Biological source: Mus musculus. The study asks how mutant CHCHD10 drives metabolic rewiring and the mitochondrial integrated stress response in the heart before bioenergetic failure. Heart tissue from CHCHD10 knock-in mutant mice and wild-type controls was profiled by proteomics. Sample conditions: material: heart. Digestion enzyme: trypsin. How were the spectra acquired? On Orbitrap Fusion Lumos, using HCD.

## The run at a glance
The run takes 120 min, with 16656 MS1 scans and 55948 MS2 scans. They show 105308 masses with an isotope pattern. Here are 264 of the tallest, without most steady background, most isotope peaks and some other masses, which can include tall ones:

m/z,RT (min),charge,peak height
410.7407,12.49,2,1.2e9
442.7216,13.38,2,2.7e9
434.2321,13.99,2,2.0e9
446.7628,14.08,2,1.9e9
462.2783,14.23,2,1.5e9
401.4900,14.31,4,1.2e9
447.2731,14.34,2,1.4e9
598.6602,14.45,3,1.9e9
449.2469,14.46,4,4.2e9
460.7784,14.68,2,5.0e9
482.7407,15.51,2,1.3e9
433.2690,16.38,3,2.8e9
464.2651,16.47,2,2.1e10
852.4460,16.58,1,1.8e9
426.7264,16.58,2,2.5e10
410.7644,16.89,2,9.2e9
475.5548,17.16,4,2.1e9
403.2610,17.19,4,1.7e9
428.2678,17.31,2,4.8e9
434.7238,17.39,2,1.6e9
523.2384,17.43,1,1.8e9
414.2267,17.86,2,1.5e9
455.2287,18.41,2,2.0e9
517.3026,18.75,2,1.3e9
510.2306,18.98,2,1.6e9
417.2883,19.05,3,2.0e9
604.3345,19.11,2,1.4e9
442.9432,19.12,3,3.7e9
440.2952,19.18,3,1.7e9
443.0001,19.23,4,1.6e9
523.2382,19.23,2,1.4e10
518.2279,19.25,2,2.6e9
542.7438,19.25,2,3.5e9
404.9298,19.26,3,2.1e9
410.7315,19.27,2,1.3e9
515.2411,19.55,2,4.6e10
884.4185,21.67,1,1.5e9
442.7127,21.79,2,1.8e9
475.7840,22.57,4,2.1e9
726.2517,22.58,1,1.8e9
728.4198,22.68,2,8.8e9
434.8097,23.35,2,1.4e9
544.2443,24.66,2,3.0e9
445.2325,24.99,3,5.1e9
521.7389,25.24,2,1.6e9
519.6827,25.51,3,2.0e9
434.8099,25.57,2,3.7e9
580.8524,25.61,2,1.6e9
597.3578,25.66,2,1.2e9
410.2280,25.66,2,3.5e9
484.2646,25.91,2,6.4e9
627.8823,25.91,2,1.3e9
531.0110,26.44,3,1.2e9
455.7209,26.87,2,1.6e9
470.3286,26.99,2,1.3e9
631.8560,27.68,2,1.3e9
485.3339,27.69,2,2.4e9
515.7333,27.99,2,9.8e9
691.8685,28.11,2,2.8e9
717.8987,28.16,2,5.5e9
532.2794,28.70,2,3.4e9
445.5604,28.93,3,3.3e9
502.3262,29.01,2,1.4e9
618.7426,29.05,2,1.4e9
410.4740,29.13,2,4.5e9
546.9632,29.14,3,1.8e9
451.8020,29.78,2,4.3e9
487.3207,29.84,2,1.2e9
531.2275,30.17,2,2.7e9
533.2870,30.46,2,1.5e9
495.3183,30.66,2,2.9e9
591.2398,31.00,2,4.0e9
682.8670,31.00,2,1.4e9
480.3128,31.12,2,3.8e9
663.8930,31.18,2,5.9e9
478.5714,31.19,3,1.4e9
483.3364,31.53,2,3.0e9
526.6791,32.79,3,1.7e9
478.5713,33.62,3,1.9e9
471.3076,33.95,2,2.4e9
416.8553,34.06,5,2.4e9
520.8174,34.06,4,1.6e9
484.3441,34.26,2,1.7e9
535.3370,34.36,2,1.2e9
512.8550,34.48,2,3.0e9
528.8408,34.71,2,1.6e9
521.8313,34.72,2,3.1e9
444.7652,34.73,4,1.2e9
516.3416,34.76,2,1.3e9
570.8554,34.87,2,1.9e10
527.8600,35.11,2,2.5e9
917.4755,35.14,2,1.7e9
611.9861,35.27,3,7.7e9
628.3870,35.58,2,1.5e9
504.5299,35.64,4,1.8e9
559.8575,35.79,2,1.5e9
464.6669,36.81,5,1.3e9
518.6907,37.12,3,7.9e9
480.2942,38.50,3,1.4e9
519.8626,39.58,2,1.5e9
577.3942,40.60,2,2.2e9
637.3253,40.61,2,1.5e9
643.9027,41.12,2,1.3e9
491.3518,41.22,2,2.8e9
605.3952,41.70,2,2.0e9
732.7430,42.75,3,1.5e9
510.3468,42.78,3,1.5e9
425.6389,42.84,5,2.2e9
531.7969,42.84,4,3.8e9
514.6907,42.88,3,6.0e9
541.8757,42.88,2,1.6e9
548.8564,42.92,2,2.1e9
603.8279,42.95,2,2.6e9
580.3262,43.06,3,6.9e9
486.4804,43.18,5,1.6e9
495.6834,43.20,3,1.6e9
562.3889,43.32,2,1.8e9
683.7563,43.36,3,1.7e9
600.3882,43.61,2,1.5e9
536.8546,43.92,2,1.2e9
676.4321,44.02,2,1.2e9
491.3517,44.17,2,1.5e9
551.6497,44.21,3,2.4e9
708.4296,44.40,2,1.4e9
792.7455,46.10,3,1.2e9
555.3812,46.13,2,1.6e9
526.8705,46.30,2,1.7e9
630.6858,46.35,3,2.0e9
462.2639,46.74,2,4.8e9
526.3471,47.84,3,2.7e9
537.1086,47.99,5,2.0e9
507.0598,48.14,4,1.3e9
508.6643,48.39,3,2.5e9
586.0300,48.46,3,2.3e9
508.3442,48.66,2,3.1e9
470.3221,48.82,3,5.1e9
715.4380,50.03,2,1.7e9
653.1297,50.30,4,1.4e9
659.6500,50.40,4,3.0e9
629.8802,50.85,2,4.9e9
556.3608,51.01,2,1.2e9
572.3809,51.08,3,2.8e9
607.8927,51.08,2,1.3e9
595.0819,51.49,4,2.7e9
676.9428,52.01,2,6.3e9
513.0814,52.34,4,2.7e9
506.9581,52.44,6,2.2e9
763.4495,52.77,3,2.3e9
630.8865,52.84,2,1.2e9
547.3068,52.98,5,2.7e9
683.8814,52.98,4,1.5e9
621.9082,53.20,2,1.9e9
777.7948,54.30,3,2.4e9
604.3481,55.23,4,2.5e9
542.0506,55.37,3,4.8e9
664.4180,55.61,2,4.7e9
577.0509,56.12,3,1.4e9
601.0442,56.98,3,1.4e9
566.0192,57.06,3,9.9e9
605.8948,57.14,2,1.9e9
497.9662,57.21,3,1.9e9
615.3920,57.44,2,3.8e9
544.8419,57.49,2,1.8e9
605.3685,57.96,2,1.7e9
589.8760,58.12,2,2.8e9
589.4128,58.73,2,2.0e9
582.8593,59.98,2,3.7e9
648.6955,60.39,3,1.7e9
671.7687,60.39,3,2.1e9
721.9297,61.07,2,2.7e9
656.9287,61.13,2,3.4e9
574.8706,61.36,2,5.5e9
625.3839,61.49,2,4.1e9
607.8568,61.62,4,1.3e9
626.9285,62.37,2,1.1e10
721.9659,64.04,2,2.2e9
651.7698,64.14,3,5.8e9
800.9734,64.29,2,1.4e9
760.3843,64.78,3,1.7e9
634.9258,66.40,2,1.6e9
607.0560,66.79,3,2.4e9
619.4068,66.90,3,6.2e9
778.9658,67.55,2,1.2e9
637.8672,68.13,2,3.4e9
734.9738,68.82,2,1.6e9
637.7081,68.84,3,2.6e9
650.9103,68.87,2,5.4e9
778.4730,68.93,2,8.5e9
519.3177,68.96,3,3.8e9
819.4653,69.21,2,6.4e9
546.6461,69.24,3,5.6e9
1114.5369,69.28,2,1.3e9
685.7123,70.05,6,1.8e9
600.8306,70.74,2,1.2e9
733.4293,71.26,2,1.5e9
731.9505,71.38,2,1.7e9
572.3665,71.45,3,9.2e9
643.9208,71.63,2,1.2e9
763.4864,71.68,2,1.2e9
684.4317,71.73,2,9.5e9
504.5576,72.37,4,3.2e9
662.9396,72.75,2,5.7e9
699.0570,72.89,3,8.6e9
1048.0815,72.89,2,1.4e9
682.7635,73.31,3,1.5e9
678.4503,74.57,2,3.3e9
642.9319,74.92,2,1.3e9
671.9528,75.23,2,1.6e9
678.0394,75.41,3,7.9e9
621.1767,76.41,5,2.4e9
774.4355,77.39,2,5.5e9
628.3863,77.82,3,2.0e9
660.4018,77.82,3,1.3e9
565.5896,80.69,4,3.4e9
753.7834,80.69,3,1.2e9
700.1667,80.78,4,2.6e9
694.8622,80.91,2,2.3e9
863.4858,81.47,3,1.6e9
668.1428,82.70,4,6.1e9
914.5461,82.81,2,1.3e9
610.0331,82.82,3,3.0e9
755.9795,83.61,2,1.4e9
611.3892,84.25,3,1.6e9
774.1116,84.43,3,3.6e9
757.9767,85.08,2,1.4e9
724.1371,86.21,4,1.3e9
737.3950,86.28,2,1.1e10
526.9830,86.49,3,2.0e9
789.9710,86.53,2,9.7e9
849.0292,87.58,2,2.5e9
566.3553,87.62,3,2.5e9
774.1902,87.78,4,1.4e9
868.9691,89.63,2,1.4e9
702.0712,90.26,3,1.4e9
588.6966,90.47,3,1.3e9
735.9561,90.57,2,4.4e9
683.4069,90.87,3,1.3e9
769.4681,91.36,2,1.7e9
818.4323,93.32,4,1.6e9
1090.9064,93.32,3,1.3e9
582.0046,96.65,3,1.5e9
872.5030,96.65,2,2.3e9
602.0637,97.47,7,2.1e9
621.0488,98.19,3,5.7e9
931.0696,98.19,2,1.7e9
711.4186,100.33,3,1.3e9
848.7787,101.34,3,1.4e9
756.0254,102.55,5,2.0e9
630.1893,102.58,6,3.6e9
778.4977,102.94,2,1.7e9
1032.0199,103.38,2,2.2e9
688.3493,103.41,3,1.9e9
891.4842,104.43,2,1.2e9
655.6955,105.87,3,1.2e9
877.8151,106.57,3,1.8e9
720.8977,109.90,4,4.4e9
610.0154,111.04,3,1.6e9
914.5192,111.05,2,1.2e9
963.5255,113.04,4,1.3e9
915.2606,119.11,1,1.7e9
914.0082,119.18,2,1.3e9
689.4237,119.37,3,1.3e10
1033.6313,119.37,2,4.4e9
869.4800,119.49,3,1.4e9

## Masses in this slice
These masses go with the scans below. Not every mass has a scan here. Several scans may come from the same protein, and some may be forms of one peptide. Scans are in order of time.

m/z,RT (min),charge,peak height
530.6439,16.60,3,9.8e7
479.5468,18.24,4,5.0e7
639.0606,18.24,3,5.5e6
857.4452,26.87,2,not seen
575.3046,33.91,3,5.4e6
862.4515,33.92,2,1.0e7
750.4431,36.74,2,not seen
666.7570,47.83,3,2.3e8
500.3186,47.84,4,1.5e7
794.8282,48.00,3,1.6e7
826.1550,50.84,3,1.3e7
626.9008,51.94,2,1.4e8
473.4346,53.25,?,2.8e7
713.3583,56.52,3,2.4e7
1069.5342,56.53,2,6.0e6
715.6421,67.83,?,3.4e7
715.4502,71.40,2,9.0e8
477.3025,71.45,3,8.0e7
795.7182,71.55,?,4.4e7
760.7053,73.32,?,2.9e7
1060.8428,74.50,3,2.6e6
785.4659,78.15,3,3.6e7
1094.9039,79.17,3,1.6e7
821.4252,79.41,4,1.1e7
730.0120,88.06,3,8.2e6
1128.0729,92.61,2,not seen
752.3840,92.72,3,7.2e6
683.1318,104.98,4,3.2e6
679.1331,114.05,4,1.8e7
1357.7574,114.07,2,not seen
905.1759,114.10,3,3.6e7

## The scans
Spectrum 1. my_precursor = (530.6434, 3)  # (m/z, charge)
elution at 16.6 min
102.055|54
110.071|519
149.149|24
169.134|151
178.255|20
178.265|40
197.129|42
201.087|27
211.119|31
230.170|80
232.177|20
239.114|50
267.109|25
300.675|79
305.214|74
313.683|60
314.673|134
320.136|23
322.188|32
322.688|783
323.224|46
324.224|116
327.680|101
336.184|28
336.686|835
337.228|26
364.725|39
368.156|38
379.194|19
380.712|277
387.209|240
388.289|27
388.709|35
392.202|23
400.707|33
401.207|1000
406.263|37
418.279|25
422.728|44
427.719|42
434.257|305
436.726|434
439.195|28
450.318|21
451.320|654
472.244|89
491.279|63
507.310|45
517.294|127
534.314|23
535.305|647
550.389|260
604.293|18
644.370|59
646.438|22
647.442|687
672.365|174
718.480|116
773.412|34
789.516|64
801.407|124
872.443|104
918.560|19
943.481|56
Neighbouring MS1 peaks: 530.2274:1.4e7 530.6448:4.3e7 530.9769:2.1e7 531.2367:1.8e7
Peaks accounted for: [(451.32, "y1"), (550.39, "y2"), (647.44, "y3"), (324.22, "y3^2"), (718.48, "y4"), (789.52, "y5"), (918.56, "y6"), (434.26, "b1"), (535.31, "b2"), (672.37, "b3"), (336.69, "b3^2"), (801.41, "b4"), (401.21, "b4^2"), (872.44, "b5"), (436.73, "b5^2"), (943.48, "b6"), (472.24, "b6^2"), (517.29, "b2-H2O"), (327.68, "b3-H2O^2"), (392.20, "b4-H2O^2"), (427.72, "b5-H2O^2"), (406.26, "a1"), (507.31, "a2"), (644.37, "a3"), (773.41, "a4"), (169.13, "internal PV-CO"), (197.13, "internal PV"), (201.09, "internal EA"), (211.12, "internal TH-CO"), (239.11, "internal TH"), (267.11, "internal HE"), (368.16, "internal THE"), (439.20, "internal THEA"), (102.06, "Imm-E"), (110.07, "Imm-H"), (305.21, "whole tag")]
Candidate sequences:
1. (tmtpro)-ETHEAAPVK(tmtpro) (firm, 99%)

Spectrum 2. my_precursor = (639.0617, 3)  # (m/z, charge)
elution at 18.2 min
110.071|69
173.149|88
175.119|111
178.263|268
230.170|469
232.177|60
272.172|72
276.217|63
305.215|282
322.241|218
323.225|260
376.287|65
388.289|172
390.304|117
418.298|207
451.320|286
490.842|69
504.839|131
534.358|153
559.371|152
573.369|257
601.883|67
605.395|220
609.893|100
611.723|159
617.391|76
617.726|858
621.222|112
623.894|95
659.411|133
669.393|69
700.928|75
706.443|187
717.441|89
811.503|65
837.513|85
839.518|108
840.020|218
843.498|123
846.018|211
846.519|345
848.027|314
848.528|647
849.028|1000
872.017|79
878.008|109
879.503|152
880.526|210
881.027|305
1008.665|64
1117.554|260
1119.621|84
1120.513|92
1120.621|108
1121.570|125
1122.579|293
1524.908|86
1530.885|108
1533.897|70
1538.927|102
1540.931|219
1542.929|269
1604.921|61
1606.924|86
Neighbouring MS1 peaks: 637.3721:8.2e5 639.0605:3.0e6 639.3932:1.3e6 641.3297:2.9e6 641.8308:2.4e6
Peaks accounted for: [(451.32, "y1"), (669.39, "y3"), (418.30, "b1"), (1008.67, "b4"), (504.84, "b4^2"), (573.37, "b5^2"), (623.89, "b6^2"), (659.41, "b7^2"), (534.36, "y2-CH4SO"), (605.40, "y3-CH4SO"), (706.44, "y4-CH4SO"), (843.50, "y5-CH4SO"), (390.30, "a1"), (617.73, "precursor-CH4SO^3"), (110.07, "Imm-H"), (305.22, "whole tag")]
Candidate sequences:
1. (tmtpro)-IK(tmtpro)GTHTAM(ox)K(tmtpro) (good, 90%)

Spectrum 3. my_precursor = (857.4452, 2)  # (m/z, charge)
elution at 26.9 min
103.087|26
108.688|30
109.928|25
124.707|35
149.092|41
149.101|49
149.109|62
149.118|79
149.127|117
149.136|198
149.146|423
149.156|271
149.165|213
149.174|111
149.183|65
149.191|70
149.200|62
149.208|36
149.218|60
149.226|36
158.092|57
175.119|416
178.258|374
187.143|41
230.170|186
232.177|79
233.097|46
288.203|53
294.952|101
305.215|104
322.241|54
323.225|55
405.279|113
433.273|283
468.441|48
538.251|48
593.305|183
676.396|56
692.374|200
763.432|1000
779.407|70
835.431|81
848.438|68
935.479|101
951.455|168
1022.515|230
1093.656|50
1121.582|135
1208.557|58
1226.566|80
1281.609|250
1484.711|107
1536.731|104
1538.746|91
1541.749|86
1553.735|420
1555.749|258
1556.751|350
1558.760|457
Peaks accounted for: [(175.12, "y1"), (288.20, "y2"), (676.40, "y6"), (763.43, "y7"), (935.48, "y9"), (1022.52, "y10"), (1121.58, "y11"), (1281.61, "y12"), (433.27, "b1"), (593.31, "b2"), (692.37, "b3"), (779.41, "b4"), (951.46, "b6"), (1226.57, "b9"), (158.09, "y1-NH3"), (1208.56, "b9-H2O"), (405.28, "a1"), (848.44, "precursor-H2O^2"), (305.22, "whole tag")]
Candidate sequences:
1. (tmtpro)-QC(cam)VSGDSSTVTLR (firm, 99%)

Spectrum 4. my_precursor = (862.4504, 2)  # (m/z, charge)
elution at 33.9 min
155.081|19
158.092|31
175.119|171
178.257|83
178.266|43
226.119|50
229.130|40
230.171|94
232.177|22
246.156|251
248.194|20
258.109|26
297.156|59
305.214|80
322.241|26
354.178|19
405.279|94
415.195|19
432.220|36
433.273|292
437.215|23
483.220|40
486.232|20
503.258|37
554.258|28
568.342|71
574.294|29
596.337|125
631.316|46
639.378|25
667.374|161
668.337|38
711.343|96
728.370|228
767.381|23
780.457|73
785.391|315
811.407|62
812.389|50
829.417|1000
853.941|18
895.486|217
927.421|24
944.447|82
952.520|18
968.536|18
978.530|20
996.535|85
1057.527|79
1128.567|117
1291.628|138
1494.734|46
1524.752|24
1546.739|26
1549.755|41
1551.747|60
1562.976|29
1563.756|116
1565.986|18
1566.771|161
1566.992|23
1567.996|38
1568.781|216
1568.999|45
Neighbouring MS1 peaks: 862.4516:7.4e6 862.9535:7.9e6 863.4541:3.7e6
Peaks accounted for: [(175.12, "y1"), (246.16, "y2"), (432.22, "y4"), (503.26, "y5"), (574.29, "y6"), (631.32, "y7"), (728.37, "y8"), (829.42, "y9"), (944.45, "y10"), (1057.53, "y11"), (1128.57, "y12"), (1291.63, "y13"), (433.27, "b1"), (596.34, "b2"), (667.37, "b3"), (780.46, "b4"), (895.49, "b5"), (996.54, "b6"), (158.09, "y1-NH3"), (229.13, "y2-NH3"), (415.20, "y4-NH3"), (486.23, "y5-NH3"), (711.34, "y8-NH3"), (811.41, "y9-H2O"), (812.39, "y9-NH3"), (927.42, "y10-NH3"), (978.53, "b6-H2O"), (405.28, "a1"), (568.34, "a2"), (639.38, "a3"), (968.54, "a6"), (853.94, "precursor-NH3^2"), (155.08, "internal PG"), (226.12, "internal PGA"), (258.11, "internal AGE"), (297.16, "internal PGAA"), (354.18, "internal PGAAG"), (483.22, "internal PGAAGE"), (305.21, "whole tag")]
Candidate sequences:
1. (tmtpro)-QYALDTPGAAGEAR (firm, 99%)

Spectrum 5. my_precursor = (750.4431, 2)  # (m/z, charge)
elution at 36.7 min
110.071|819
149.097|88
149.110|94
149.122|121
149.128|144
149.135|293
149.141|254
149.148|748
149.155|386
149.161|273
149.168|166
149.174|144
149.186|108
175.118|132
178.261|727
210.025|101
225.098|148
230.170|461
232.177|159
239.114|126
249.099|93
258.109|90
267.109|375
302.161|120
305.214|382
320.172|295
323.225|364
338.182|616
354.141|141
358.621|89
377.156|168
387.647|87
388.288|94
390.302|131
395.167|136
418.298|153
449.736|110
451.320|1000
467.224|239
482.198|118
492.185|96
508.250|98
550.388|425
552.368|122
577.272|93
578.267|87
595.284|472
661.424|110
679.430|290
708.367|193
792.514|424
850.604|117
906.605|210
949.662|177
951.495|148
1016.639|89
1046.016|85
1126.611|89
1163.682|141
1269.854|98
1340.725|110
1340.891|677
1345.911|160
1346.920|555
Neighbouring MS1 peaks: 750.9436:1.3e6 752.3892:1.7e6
Peaks accounted for: [(451.32, "y1"), (550.39, "y2"), (679.43, "y3"), (792.51, "y4"), (338.18, "b3"), (467.22, "b4"), (595.28, "b5"), (708.37, "b6"), (661.42, "y3-H2O"), (1016.64, "y6-NH3"), (320.17, "b3-H2O"), (577.27, "b5-H2O"), (354.14, "internal SHE"), (377.16, "internal HEQ-H2O"), (395.17, "internal HEQ"), (482.20, "internal SHEQ"), (508.25, "internal HEQL"), (110.07, "Imm-H"), (305.21, "whole tag")]
Candidate sequences:
1. LSHEQLLEVK(tmtpro) (firm, 99%)

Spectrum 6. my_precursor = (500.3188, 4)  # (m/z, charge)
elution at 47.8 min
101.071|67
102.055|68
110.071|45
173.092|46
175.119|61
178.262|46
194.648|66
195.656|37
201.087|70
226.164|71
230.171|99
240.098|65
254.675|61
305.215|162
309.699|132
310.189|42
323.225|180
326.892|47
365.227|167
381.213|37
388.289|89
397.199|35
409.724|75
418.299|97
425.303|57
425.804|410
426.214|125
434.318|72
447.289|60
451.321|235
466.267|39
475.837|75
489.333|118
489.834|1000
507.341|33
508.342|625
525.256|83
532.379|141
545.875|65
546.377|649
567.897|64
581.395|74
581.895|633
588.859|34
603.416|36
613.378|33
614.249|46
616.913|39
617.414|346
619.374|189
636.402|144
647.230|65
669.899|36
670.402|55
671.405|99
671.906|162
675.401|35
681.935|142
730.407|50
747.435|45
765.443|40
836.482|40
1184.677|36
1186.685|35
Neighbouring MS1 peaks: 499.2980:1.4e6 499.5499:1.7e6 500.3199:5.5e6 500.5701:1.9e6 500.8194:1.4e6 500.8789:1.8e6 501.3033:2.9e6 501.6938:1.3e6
Peaks accounted for: [(451.32, "y1"), (226.16, "y1^2"), (508.34, "y2"), (254.68, "y2^2"), (636.40, "y3"), (765.44, "y4"), (836.48, "y5"), (418.30, "b1"), (425.80, "b2^2"), (489.83, "b3^2"), (546.38, "b4^2"), (581.90, "b5^2"), (617.41, "b6^2"), (681.94, "b7^2"), (619.37, "y3-NH3"), (310.19, "y3-NH3^2"), (747.44, "y4-H2O"), (173.09, "internal AE-CO"), (201.09, "internal AE"), (101.07, "Imm-Q"), (102.06, "Imm-E"), (305.22, "whole tag")]
Candidate sequences:
1. (tmtpro)-LK(tmtpro)QLAAEQGK(tmtpro) (firm, 99%)

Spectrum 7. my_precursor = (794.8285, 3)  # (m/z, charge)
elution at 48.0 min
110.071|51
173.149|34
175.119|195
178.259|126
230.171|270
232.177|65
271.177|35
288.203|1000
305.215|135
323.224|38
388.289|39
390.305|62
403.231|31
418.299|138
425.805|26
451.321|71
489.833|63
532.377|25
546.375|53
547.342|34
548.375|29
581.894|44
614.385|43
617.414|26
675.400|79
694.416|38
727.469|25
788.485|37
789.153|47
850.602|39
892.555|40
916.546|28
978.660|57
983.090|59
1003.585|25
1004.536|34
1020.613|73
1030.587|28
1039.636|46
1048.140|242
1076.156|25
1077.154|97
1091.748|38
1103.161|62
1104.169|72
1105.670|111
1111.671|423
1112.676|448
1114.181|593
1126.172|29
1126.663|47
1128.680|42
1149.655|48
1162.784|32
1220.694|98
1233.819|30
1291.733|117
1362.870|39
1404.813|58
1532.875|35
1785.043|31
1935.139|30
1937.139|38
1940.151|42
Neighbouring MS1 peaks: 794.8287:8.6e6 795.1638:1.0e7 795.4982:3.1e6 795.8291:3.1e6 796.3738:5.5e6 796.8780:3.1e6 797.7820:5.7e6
Relative to scan 6, the neutral mass is about 384.22 Da heavier. The peaks in common include that scan's b1, b2^2, b3^2, b4^2, b5^2 and b6^2. Moved by the same mass: that scan's y2 to 892.56 (y5 here), y3 to 1020.61 (y6 here), y4 to 1149.66 (y7 here), y5 to 1220.69 (y8 here).
Peaks accounted for: [(175.12, "y1"), (288.20, "y2"), (403.23, "y3"), (892.56, "y5"), (1020.61, "y6"), (1149.66, "y7"), (1220.69, "y8"), (1291.73, "y9"), (1404.81, "y10"), (1532.88, "y11"), (983.09, "y12^2"), (418.30, "b1"), (850.60, "b2"), (425.81, "b2^2"), (978.66, "b3"), (489.83, "b3^2"), (1091.75, "b4"), (546.38, "b4^2"), (1162.78, "b5"), (581.89, "b5^2"), (1233.82, "b6"), (617.41, "b6^2"), (1362.87, "b7"), (1048.14, "b11^2"), (271.18, "y2-NH3"), (1003.59, "y6-NH3"), (390.31, "a1"), (789.15, "precursor-NH3^3"), (305.22, "whole tag")]
Candidate sequences:
1. (tmtpro)-LK(tmtpro)QLAAEQGK(tmtpro)DIR (firm, 99%)

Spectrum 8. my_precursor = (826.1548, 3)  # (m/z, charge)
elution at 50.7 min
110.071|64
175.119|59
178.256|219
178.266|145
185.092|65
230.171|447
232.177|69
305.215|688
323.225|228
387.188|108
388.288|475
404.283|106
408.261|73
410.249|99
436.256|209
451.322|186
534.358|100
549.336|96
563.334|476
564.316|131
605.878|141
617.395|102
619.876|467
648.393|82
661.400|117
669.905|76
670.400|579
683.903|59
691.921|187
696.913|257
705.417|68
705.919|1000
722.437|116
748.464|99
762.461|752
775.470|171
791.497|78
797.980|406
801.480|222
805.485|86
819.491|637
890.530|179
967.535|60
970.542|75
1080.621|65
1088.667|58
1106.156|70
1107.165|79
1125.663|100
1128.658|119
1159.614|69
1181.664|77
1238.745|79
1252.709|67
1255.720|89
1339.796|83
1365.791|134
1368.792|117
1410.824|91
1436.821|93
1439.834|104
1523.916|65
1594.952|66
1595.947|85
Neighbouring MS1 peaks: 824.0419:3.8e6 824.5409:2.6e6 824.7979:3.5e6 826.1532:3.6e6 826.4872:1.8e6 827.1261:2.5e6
Peaks accounted for: no ion series assigned
Candidate sequences: no reliable match

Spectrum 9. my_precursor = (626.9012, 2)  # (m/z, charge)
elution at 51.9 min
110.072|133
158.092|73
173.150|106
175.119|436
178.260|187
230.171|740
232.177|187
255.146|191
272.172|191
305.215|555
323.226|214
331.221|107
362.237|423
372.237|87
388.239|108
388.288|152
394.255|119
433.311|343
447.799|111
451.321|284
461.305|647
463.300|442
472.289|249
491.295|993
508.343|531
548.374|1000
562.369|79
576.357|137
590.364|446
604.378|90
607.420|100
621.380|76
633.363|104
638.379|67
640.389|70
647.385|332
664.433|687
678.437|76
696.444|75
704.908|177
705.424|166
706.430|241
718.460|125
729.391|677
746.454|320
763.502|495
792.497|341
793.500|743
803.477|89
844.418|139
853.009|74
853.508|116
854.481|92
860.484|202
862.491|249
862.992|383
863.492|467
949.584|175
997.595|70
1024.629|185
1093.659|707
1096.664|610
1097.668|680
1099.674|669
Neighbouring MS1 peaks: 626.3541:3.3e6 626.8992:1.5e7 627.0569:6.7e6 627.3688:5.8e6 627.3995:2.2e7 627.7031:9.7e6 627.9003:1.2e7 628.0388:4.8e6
Peaks accounted for: [(451.32, "y1"), (548.37, "y2"), (604.38, "b4"), (705.42, "b5"), (433.31, "y1-H2O"), (305.22, "whole tag")]
Candidate sequences:
1. K(tmtpro)GGGTPK(tmtpro) (fair, 75%)
2. (tmtpro)-KGGGTPK(tmtpro) (speculative, 5%)

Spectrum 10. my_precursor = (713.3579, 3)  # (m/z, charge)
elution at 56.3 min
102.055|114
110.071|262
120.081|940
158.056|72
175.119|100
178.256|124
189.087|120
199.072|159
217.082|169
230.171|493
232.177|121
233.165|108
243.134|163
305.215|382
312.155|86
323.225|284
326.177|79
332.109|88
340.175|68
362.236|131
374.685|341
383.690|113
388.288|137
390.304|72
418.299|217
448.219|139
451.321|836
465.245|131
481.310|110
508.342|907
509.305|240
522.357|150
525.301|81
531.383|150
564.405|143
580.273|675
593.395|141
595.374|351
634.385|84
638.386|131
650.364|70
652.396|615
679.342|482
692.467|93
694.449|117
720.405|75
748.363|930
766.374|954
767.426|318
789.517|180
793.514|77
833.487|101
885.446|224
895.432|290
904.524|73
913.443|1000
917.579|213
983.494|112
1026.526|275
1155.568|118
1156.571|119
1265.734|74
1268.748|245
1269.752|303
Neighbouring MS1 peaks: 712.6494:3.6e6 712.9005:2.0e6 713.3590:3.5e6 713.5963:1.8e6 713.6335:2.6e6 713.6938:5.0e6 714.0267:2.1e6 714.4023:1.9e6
Peaks accounted for: [(451.32, "y1"), (508.34, "y2"), (595.37, "y3"), (652.40, "y4"), (767.43, "y5"), (983.49, "y7"), (465.25, "b1"), (580.27, "b2"), (679.34, "b3"), (766.37, "b4"), (913.44, "b5"), (1026.53, "b6"), (1155.57, "b7"), (634.39, "y4-H2O"), (748.36, "b4-H2O"), (895.43, "b5-H2O"), (885.45, "a5"), (189.09, "internal ES-CO"), (199.07, "internal ES-H2O"), (217.08, "internal ES"), (243.13, "internal LE"), (332.11, "internal SED"), (102.06, "Imm-E"), (120.08, "Imm-F"), (305.22, "whole tag"), (1156.57, "b7 M+1")]
Candidate sequences:
1. (tmtpro)-C(cam)DVSFLESEDGSGK(tmtpro) (firm, 99%)

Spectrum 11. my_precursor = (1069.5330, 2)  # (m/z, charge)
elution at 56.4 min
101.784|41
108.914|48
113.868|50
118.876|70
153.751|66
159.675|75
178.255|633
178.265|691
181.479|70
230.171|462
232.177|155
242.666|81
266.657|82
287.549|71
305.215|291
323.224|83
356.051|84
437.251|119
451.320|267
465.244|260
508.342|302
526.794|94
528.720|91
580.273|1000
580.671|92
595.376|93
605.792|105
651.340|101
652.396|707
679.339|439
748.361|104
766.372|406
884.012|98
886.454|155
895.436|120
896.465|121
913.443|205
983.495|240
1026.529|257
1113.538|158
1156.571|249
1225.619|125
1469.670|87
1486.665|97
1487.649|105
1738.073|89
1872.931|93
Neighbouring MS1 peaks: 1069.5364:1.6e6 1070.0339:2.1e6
The same neutral mass as scan 10, at another charge and at about the same time. Shared peaks include that scan's b4, b5, b6, y1, y2, y3, y4 and y7.
Peaks accounted for: [(451.32, "y1"), (508.34, "y2"), (595.38, "y3"), (652.40, "y4"), (896.47, "y6"), (983.50, "y7"), (1225.62, "y9"), (465.24, "b1"), (580.27, "b2"), (679.34, "b3"), (766.37, "b4"), (913.44, "b5"), (1026.53, "b6"), (1486.67, "b10"), (748.36, "b4-H2O"), (895.44, "b5-H2O"), (437.25, "a1"), (651.34, "a3"), (305.22, "whole tag")]
Candidate sequences:
1. (tmtpro)-C(cam)DVSFLESEDGSGK(tmtpro) (firm, 99%)

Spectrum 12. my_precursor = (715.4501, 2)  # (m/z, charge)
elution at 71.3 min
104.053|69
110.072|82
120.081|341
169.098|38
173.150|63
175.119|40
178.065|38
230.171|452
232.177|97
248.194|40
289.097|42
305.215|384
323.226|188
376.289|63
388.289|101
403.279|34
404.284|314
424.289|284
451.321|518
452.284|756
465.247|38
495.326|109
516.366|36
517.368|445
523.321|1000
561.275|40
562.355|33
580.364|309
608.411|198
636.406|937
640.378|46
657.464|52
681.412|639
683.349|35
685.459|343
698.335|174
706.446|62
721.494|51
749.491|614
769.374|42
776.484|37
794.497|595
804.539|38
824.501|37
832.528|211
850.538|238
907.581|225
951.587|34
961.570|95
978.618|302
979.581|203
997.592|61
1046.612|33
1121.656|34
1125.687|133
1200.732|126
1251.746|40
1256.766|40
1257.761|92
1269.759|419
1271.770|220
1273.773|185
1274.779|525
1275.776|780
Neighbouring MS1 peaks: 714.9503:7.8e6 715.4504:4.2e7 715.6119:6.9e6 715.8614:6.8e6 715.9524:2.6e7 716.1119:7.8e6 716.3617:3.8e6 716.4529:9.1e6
Peaks accounted for: [(451.32, "y1"), (580.36, "y2"), (681.41, "y3"), (794.50, "y4"), (907.58, "y5"), (978.62, "y6"), (452.28, "b1"), (523.32, "b2"), (636.41, "b3"), (749.49, "b4"), (850.54, "b5"), (979.58, "b6"), (562.36, "y2-H2O"), (776.48, "y4-H2O"), (832.53, "b5-H2O"), (961.57, "b6-H2O"), (424.29, "a1"), (495.33, "a2"), (608.41, "a3"), (721.49, "a4"), (951.59, "a6"), (706.45, "precursor-H2O^2"), (120.08, "Imm-F"), (305.22, "whole tag")]
Candidate sequences:
1. (tmtpro)-FAILTEK(tmtpro) (firm, 99%)

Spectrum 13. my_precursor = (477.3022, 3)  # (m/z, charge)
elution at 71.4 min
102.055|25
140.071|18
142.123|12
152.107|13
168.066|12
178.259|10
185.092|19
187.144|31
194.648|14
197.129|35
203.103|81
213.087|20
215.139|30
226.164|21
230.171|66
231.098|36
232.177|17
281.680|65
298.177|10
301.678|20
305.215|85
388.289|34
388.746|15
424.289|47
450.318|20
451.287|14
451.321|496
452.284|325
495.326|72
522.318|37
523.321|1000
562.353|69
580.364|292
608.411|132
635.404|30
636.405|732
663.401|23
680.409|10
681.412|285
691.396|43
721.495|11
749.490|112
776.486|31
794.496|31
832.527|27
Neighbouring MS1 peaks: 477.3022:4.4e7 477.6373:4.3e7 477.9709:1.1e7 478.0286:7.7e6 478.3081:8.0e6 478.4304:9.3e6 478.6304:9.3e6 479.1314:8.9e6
Same neutral mass as scan 12, in a different charge state and at about the same time. Recurring here: scan 12's b1, b2, b3, b4, y1, y2, y3 and y4.
Peaks accounted for: [(451.32, "y1"), (226.16, "y1^2"), (580.36, "y2"), (681.41, "y3"), (794.50, "y4"), (452.28, "b1"), (523.32, "b2"), (636.41, "b3"), (749.49, "b4"), (562.35, "y2-H2O"), (281.68, "y2-H2O^2"), (663.40, "y3-H2O"), (776.49, "y4-H2O"), (388.75, "y4-H2O^2"), (832.53, "b5-H2O"), (424.29, "a1"), (495.33, "a2"), (608.41, "a3"), (721.50, "a4"), (187.14, "internal LT-CO"), (197.13, "internal LT-H2O"), (203.10, "internal TE-CO"), (213.09, "internal TE-H2O"), (215.14, "internal LT"), (231.10, "internal TE"), (102.06, "Imm-E"), (305.22, "whole tag")]
Candidate sequences:
1. (tmtpro)-FAILTEK(tmtpro) (firm, 99%)

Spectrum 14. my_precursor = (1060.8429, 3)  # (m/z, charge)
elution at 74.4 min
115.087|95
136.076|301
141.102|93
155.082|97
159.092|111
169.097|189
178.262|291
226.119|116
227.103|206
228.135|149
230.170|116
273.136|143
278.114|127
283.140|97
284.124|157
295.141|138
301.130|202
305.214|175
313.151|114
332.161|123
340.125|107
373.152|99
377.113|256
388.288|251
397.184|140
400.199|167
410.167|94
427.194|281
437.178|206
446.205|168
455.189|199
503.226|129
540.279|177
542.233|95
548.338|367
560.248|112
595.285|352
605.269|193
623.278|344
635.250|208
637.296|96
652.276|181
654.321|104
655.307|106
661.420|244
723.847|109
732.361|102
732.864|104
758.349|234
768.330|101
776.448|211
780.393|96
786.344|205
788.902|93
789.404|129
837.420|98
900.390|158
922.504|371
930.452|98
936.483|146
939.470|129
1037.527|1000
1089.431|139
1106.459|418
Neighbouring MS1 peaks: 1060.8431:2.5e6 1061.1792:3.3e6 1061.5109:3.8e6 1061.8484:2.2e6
Peaks accounted for: [(652.28, "y6"), (1106.46, "y12"), (377.11, "b3"), (922.50, "b5"), (1037.53, "b6"), (732.36, "b10^2"), (788.90, "b11^2"), (635.25, "y6-NH3"), (1089.43, "y12-NH3"), (723.85, "b10-NH3^2"), (780.39, "b11-NH3^2"), (930.45, "b13-NH3^2"), (226.12, "internal GPA"), (283.14, "internal GGPA"), (284.12, "internal PEG"), (295.14, "internal PSQ-H2O"), (313.15, "internal PSQ"), (332.16, "internal PAY"), (400.20, "internal NWV"), (427.19, "internal PSQN"), (446.21, "internal PAYN"), (455.19, "internal PEGGGG"), (503.23, "internal PAYNG"), (540.28, "internal PSQNI"), (654.32, "internal PSQNIN"), (661.42, "internal DIK(tmtpro)"), (776.45, "internal DIK(tmtpro)D"), (136.08, "Imm-Y"), (159.09, "Imm-W"), (305.21, "whole tag"), (732.86, "b10^2 M+1"), (789.40, "b11^2 M+1")]
Candidate sequences:
1. TC(cam)DIK(tmtpro)DPSQNINWVVPEGGGGPAYNGM (good, 90%)

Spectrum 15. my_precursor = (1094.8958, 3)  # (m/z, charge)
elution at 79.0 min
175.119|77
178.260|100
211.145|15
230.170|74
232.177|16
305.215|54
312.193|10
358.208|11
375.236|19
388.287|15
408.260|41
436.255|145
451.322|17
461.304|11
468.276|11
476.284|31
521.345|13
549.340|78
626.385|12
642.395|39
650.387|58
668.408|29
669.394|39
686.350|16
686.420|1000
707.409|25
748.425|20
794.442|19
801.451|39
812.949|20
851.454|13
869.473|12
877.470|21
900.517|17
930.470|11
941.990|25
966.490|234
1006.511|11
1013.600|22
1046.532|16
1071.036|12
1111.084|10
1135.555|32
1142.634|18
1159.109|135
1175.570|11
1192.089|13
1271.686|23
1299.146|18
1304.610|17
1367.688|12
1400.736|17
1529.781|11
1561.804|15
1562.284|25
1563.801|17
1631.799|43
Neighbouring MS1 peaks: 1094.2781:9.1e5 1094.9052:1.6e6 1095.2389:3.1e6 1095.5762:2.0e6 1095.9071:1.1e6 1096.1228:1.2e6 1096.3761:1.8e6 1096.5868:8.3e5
Peaks accounted for: [(175.12, "y1"), (375.24, "y3"), (476.28, "y4"), (686.42, "y6"), (801.45, "y7"), (900.52, "y8"), (1013.60, "y9"), (1142.63, "y10"), (1271.69, "y11"), (1400.74, "y12"), (1529.78, "y13"), (1159.11, "y17^2"), (1367.69, "y22^2"), (436.26, "b1"), (549.34, "b2"), (650.39, "b3"), (707.41, "b4"), (794.44, "b5"), (966.49, "b7"), (748.43, "b9^2"), (812.95, "b10^2"), (877.47, "b11^2"), (941.99, "b12^2"), (1006.51, "b13^2"), (1071.04, "b14^2"), (1135.56, "b15^2"), (1192.09, "b16^2"), (1299.15, "b18^2"), (358.21, "y3-NH3"), (668.41, "y6-H2O"), (669.39, "y6-NH3"), (408.26, "a1"), (521.35, "a2"), (211.15, "internal PL"), (312.19, "internal PLT"), (1046.53, "internal PK(tmtpro)EEEE"), (305.22, "whole tag")]
Candidate sequences:
1. (tmtpro)-MLTGSGDPK(tmtpro)EEEEEELVDPLTTVR (good, 90%)

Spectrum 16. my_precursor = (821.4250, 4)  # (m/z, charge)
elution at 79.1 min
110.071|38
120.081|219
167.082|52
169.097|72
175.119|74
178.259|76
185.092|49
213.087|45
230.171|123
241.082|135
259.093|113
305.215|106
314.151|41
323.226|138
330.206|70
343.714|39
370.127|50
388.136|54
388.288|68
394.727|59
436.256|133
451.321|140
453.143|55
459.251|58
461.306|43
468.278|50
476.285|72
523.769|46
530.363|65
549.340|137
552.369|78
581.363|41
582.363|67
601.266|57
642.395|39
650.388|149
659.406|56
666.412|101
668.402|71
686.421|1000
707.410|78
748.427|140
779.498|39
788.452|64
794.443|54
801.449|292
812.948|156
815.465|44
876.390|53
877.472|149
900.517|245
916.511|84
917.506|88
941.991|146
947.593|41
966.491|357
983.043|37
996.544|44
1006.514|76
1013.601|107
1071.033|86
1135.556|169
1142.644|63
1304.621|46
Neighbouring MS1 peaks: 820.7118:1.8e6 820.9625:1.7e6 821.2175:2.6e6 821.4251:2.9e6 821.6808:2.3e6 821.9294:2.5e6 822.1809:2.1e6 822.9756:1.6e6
Same neutral mass as scan 15, in a different charge state and at about the same time. Recurring here: that scan's b15^2, y1, y4, y6, y7, y8, y9 and y10.
Peaks accounted for: [(175.12, "y1"), (476.29, "y4"), (686.42, "y6"), (343.71, "y6^2"), (801.45, "y7"), (900.52, "y8"), (1013.60, "y9"), (1142.64, "y10"), (436.26, "b1"), (549.34, "b2"), (650.39, "b3"), (707.41, "b4"), (794.44, "b5"), (966.49, "b7"), (748.43, "b9^2"), (812.95, "b10^2"), (877.47, "b11^2"), (941.99, "b12^2"), (1006.51, "b13^2"), (1071.03, "b14^2"), (1135.56, "b15^2"), (185.09, "internal DP-CO"), (213.09, "internal DP"), (241.08, "internal EE-H2O"), (259.09, "internal EE"), (370.13, "internal EEE-H2O"), (388.14, "internal EEE"), (530.36, "internal PK(tmtpro)"), (659.41, "internal PK(tmtpro)E"), (788.45, "internal PK(tmtpro)EE"), (305.22, "whole tag")]
Candidate sequences:
1. (tmtpro)-MLTGSGDPK(tmtpro)EEEEEELVDPLTTVR (good, 90%)
Likely co-fragmented peptide: (tmtpro)-YLSFTPPEK(tmtpro)DGFPSGTPALNTK(tmtpro), charge 4, m/z 820.71; its peaks: y1 451.32, y2 552.37, b2 581.36, y3 666.41, y4 779.50, b4 815.47, b5 916.51, y6 947.59

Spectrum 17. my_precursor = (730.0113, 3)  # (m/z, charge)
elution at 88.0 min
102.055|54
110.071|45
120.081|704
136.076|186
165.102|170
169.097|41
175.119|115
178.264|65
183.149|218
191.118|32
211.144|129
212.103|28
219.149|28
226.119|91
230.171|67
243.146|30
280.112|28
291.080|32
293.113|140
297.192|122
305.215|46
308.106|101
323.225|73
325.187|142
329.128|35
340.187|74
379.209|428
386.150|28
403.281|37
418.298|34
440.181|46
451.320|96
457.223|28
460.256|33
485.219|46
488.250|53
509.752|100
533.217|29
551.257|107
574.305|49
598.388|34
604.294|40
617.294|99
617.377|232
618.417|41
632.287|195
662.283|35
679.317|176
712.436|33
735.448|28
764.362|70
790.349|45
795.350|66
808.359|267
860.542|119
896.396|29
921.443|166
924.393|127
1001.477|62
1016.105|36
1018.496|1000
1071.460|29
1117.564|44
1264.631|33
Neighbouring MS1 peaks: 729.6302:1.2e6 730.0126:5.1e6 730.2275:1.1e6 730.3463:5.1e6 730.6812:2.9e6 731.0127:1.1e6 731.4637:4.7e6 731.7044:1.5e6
Peaks accounted for: [(175.12, "y1"), (379.21, "y3"), (551.26, "y5"), (679.32, "y6"), (808.36, "y7"), (921.44, "y8"), (1018.50, "y9"), (509.75, "y9^2"), (1117.56, "y10"), (1264.63, "y11"), (308.11, "b2"), (533.22, "b5"), (632.29, "b6"), (795.35, "b7"), (924.39, "b8"), (1071.46, "b9"), (662.28, "y6-NH3"), (790.35, "y7-H2O"), (1001.48, "y9-NH3"), (280.11, "a2"), (604.29, "a6"), (896.40, "a8"), (169.10, "internal PA"), (183.15, "internal PL-CO"), (211.14, "internal PL"), (226.12, "internal PAG"), (293.11, "internal YE"), (325.19, "internal PAGV"), (329.13, "internal C(cam)PA"), (340.19, "internal PLE"), (386.15, "internal C(cam)PAG"), (440.18, "internal YEF"), (488.25, "internal PAGVY"), (617.29, "internal PAGVYE"), (102.06, "Imm-E"), (120.08, "Imm-F"), (136.08, "Imm-Y")]
Candidate sequences:
1. FC(cam)PAGVYEFVPLEQGDGFR (firm, 99%)

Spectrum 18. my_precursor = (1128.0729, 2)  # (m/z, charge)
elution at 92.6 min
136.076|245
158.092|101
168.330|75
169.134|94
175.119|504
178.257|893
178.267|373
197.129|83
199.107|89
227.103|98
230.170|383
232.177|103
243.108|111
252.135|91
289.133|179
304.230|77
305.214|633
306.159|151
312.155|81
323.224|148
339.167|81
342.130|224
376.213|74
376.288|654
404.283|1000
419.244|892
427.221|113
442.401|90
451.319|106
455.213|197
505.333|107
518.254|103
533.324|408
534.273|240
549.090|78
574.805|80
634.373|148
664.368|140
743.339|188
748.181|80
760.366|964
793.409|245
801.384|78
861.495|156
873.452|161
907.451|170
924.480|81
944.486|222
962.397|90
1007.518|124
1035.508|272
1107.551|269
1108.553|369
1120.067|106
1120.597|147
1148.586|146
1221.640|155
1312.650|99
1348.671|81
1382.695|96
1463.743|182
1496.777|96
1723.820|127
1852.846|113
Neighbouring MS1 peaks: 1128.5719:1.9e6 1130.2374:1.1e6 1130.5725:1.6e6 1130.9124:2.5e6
Peaks accounted for: [(175.12, "y1"), (306.16, "y2"), (419.24, "y3"), (534.27, "y4"), (760.37, "y6"), (873.45, "y7"), (944.49, "y8"), (1107.55, "y9"), (404.28, "b1"), (533.32, "b2"), (664.37, "b3"), (793.41, "b4"), (907.45, "b5"), (1035.51, "b6"), (1148.59, "b7"), (1382.70, "b9"), (158.09, "y1-NH3"), (289.13, "y2-NH3"), (743.34, "y6-NH3"), (376.29, "a1"), (505.33, "a2"), (1007.52, "a6"), (1120.60, "a7"), (199.11, "internal PE-CO"), (227.10, "internal PE"), (243.11, "internal NQ"), (342.13, "internal PED"), (455.21, "internal IPED"), (136.08, "Imm-Y"), (305.21, "whole tag"), (1108.55, "y9 M+1")]
Candidate sequences:
1. (tmtpro)-VEMENQIYAIPEDIMR (firm, 99%)

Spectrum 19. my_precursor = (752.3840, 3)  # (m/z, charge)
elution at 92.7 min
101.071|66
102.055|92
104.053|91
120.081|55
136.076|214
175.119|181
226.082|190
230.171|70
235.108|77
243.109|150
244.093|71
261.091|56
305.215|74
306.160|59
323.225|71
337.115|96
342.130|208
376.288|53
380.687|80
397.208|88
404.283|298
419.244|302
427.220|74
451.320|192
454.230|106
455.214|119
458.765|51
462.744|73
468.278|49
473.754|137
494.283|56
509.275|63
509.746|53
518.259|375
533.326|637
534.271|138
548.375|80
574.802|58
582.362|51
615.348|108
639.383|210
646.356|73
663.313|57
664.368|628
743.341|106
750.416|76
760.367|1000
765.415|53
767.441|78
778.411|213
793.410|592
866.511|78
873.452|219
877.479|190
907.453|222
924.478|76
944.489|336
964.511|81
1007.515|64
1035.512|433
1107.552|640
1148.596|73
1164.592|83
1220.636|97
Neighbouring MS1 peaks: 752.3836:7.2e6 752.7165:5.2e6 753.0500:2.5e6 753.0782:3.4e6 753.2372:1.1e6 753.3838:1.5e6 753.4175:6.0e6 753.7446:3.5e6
Same neutral mass as scan 18, in a different charge state and at about the same time. Shared peaks include scan 18's y1, y2, y3, y4, y6, y7, y8 and y9.
Peaks accounted for: [(175.12, "y1"), (306.16, "y2"), (419.24, "y3"), (534.27, "y4"), (663.31, "y5"), (760.37, "y6"), (380.69, "y6^2"), (873.45, "y7"), (944.49, "y8"), (1107.55, "y9"), (1220.64, "y10"), (404.28, "b1"), (533.33, "b2"), (664.37, "b3"), (793.41, "b4"), (907.45, "b5"), (1035.51, "b6"), (1148.60, "b7"), (743.34, "y6-NH3"), (646.36, "b3-H2O"), (376.29, "a1"), (765.42, "a4"), (1007.52, "a6"), (226.08, "internal EN-H2O"), (235.11, "internal YA"), (243.11, "internal NQ"), (244.09, "internal EN"), (261.09, "internal EM"), (342.13, "internal PED"), (455.21, "internal IPED"), (101.07, "Imm-Q"), (102.06, "Imm-E"), (104.05, "Imm-M"), (136.08, "Imm-Y"), (305.22, "whole tag")]
Candidate sequences:
1. (tmtpro)-VEMENQIYAIPEDIMR (firm, 99%)
Likely co-fragmented peptide: (tmtpro)-YFYVSAEQVVQGMK(tmtpro), charge 3, m/z 753.08; its peaks: y1 451.32, y2 582.36, b2 615.35, y3 639.38, y4 767.44, b3 778.41, y5 866.51, b4 877.48, b5 964.51, b7 1164.59

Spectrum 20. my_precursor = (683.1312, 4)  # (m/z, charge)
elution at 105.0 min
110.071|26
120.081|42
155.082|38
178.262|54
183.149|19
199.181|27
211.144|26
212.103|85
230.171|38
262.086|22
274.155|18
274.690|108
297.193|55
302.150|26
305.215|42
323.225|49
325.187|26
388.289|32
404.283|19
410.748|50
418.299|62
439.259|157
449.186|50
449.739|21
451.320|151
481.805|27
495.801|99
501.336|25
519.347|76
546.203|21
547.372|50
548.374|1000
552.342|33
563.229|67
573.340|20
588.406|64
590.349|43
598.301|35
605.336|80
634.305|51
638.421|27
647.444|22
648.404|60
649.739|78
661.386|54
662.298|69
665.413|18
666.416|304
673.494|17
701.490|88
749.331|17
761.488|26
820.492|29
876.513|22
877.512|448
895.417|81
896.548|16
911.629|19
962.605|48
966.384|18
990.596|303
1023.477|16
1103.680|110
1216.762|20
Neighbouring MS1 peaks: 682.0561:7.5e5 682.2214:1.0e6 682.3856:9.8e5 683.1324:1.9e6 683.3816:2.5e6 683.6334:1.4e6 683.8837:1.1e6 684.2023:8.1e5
Peaks accounted for: [(451.32, "y1"), (548.37, "y2"), (274.69, "y2^2"), (647.44, "y3"), (761.49, "y4"), (605.34, "y8^2"), (418.30, "b1"), (519.35, "b2"), (666.42, "b3"), (820.49, "b5"), (877.51, "b6"), (990.60, "b7"), (1103.68, "b8"), (1216.76, "b9"), (573.34, "y8-CH4SO^2"), (501.34, "b2-H2O"), (648.40, "b3-H2O"), (638.42, "a3"), (962.61, "a7"), (155.08, "internal PG"), (212.10, "internal PGG"), (262.09, "internal M(ox)N"), (302.15, "internal FPG"), (325.19, "internal PGGL"), (449.19, "internal PGFM(ox)"), (563.23, "internal PGFM(ox)N"), (662.30, "internal PGFM(ox)NV"), (120.08, "Imm-F"), (305.22, "whole tag")]
Candidate sequences:
1. (tmtpro)-LTFPGGLLIGC(cam)SPGFM(ox)NVPK(tmtpro) (firm, 99%)

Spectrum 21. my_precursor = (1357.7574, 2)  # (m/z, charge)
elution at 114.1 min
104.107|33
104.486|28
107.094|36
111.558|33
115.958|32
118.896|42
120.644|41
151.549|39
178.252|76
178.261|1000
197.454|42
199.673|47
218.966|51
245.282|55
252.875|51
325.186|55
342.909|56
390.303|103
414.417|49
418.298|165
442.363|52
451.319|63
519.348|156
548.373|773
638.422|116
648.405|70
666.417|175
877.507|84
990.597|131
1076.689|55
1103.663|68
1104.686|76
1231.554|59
Peaks accounted for: [(451.32, "y1"), (548.37, "y2"), (418.30, "b1"), (519.35, "b2"), (666.42, "b3"), (877.51, "b6"), (990.60, "b7"), (1103.66, "b8"), (648.41, "b3-H2O"), (390.30, "a1"), (638.42, "a3"), (325.19, "internal PGGL")]
Candidate sequences:
1. (tmtpro)-LTFPGGLLIGC(cam)SPGFMNVPK(tmtpro) picked at isotope +1 (good, 85%)

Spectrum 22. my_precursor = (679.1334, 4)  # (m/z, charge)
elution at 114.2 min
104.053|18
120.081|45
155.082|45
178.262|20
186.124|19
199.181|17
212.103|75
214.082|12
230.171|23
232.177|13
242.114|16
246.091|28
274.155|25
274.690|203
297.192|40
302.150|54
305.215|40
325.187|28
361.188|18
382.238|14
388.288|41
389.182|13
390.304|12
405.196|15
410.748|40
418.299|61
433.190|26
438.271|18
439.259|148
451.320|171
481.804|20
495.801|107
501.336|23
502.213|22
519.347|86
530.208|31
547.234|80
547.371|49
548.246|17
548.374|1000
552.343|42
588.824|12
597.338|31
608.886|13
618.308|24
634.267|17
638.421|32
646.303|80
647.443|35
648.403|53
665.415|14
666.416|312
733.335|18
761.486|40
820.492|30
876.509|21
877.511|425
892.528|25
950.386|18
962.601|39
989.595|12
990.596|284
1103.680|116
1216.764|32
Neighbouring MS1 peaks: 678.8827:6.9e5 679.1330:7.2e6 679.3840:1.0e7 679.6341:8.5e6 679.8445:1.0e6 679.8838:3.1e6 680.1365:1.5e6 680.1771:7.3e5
Against scan 20, this peptide measures about 15.99 Da lighter. Recurring here: scan 20's b7, b8, b9, y1, y2, y2^2, y3 and y4. Shifted by that mass, divided by the ion's charge: that scan's y8^2 to 597.34.
Peaks accounted for: [(451.32, "y1"), (548.37, "y2"), (274.69, "y2^2"), (647.44, "y3"), (761.49, "y4"), (892.53, "y5"), (597.34, "y8^2"), (418.30, "b1"), (519.35, "b2"), (666.42, "b3"), (820.49, "b5"), (877.51, "b6"), (990.60, "b7"), (1103.68, "b8"), (1216.76, "b9"), (588.82, "y8-NH3^2"), (501.34, "b2-H2O"), (648.40, "b3-H2O"), (390.30, "a1"), (638.42, "a3"), (962.60, "a7"), (155.08, "internal PG"), (212.10, "internal PGG"), (242.11, "internal SPG"), (246.09, "internal MN"), (302.15, "internal FPG"), (325.19, "internal PGGL"), (389.18, "internal SPGF"), (433.19, "internal PGFM"), (438.27, "internal PGGLL"), (547.23, "internal PGFMN"), (646.30, "internal PGFMNV"), (104.05, "Imm-M"), (120.08, "Imm-F"), (305.22, "whole tag")]
Candidate sequences:
1. (tmtpro)-LTFPGGLLIGC(cam)SPGFMNVPK(tmtpro) (firm, 99%)

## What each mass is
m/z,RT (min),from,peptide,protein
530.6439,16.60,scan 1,(tmtpro)-ETHEAAPVK(tmtpro),Hk2
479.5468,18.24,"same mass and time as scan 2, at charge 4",(tmtpro)-IK(tmtpro)GTHTAM(ox)K(tmtpro),Etfdh
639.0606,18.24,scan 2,(tmtpro)-IK(tmtpro)GTHTAM(ox)K(tmtpro),Etfdh
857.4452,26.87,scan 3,(tmtpro)-QC(cam)VSGDSSTVTLR,Cars2
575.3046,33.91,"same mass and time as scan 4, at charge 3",(tmtpro)-QYALDTPGAAGEAR,Cars2
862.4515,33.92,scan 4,(tmtpro)-QYALDTPGAAGEAR,Cars2
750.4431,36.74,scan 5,LSHEQLLEVK(tmtpro),Hk2
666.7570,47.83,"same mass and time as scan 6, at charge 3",(tmtpro)-LK(tmtpro)QLAAEQGK(tmtpro),Etfdh
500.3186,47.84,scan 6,(tmtpro)-LK(tmtpro)QLAAEQGK(tmtpro),Etfdh
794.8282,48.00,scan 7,(tmtpro)-LK(tmtpro)QLAAEQGK(tmtpro)DIR,Etfdh
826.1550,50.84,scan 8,no label,-
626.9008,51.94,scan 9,K(tmtpro)GGGTPK(tmtpro) (uncertain),"Camsap3 (or a close relative), if the peptide is right"
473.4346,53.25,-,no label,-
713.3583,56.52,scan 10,(tmtpro)-C(cam)DVSFLESEDGSGK(tmtpro),Hk2
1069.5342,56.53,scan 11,(tmtpro)-C(cam)DVSFLESEDGSGK(tmtpro),Hk2
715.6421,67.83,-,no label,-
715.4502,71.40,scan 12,(tmtpro)-FAILTEK(tmtpro),Etfdh
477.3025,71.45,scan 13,(tmtpro)-FAILTEK(tmtpro),Etfdh
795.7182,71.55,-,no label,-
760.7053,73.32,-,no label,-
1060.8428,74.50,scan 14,TC(cam)DIK(tmtpro)DPSQNINWVVPEGGGGPAYNGM,Etfdh
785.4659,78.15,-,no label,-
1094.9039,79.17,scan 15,(tmtpro)-MLTGSGDPK(tmtpro)EEEEEELVDPLTTVR,Uqcrh
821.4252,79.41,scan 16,(tmtpro)-MLTGSGDPK(tmtpro)EEEEEELVDPLTTVR,Uqcrh
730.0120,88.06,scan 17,FC(cam)PAGVYEFVPLEQGDGFR,Etfdh
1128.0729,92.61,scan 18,(tmtpro)-VEMENQIYAIPEDIMR,Hk2
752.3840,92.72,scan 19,(tmtpro)-VEMENQIYAIPEDIMR,Hk2
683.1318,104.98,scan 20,(tmtpro)-LTFPGGLLIGC(cam)SPGFM(ox)NVPK(tmtpro),Etfdh
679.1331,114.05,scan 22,(tmtpro)-LTFPGGLLIGC(cam)SPGFMNVPK(tmtpro),Etfdh
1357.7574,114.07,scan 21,(tmtpro)-LTFPGGLLIGC(cam)SPGFMNVPK(tmtpro) picked at isotope +1,Etfdh
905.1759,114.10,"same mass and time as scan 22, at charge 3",(tmtpro)-LTFPGGLLIGC(cam)SPGFMNVPK(tmtpro),Etfdh

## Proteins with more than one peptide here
- Scans 1, 5, 10, 11, 18 and 19: 4 peptides of Hexokinase-2 (Hk2, O08528). These scans cover residues 105-120, 479-488, 502-510 and 886-899 of its 917 residues.
- Scans 2, 6, 7, 12, 13, 14, 17, 20, 21 and 22: 7 peptides of Electron transfer flavoprotein-ubiquinone oxidoreductase, mitochondrial (Etfdh, Q921G7). These scans cover residues 86-98, 146-152, 376-404, 559-577 and 590-616 of its 616 residues.
- Scans 3 and 4: 2 peptides of Probable cysteine--tRNA ligase, mitochondrial (Cars2, Q8BYM8). These scans cover residues 457-469 and 484-497 of its 551 residues.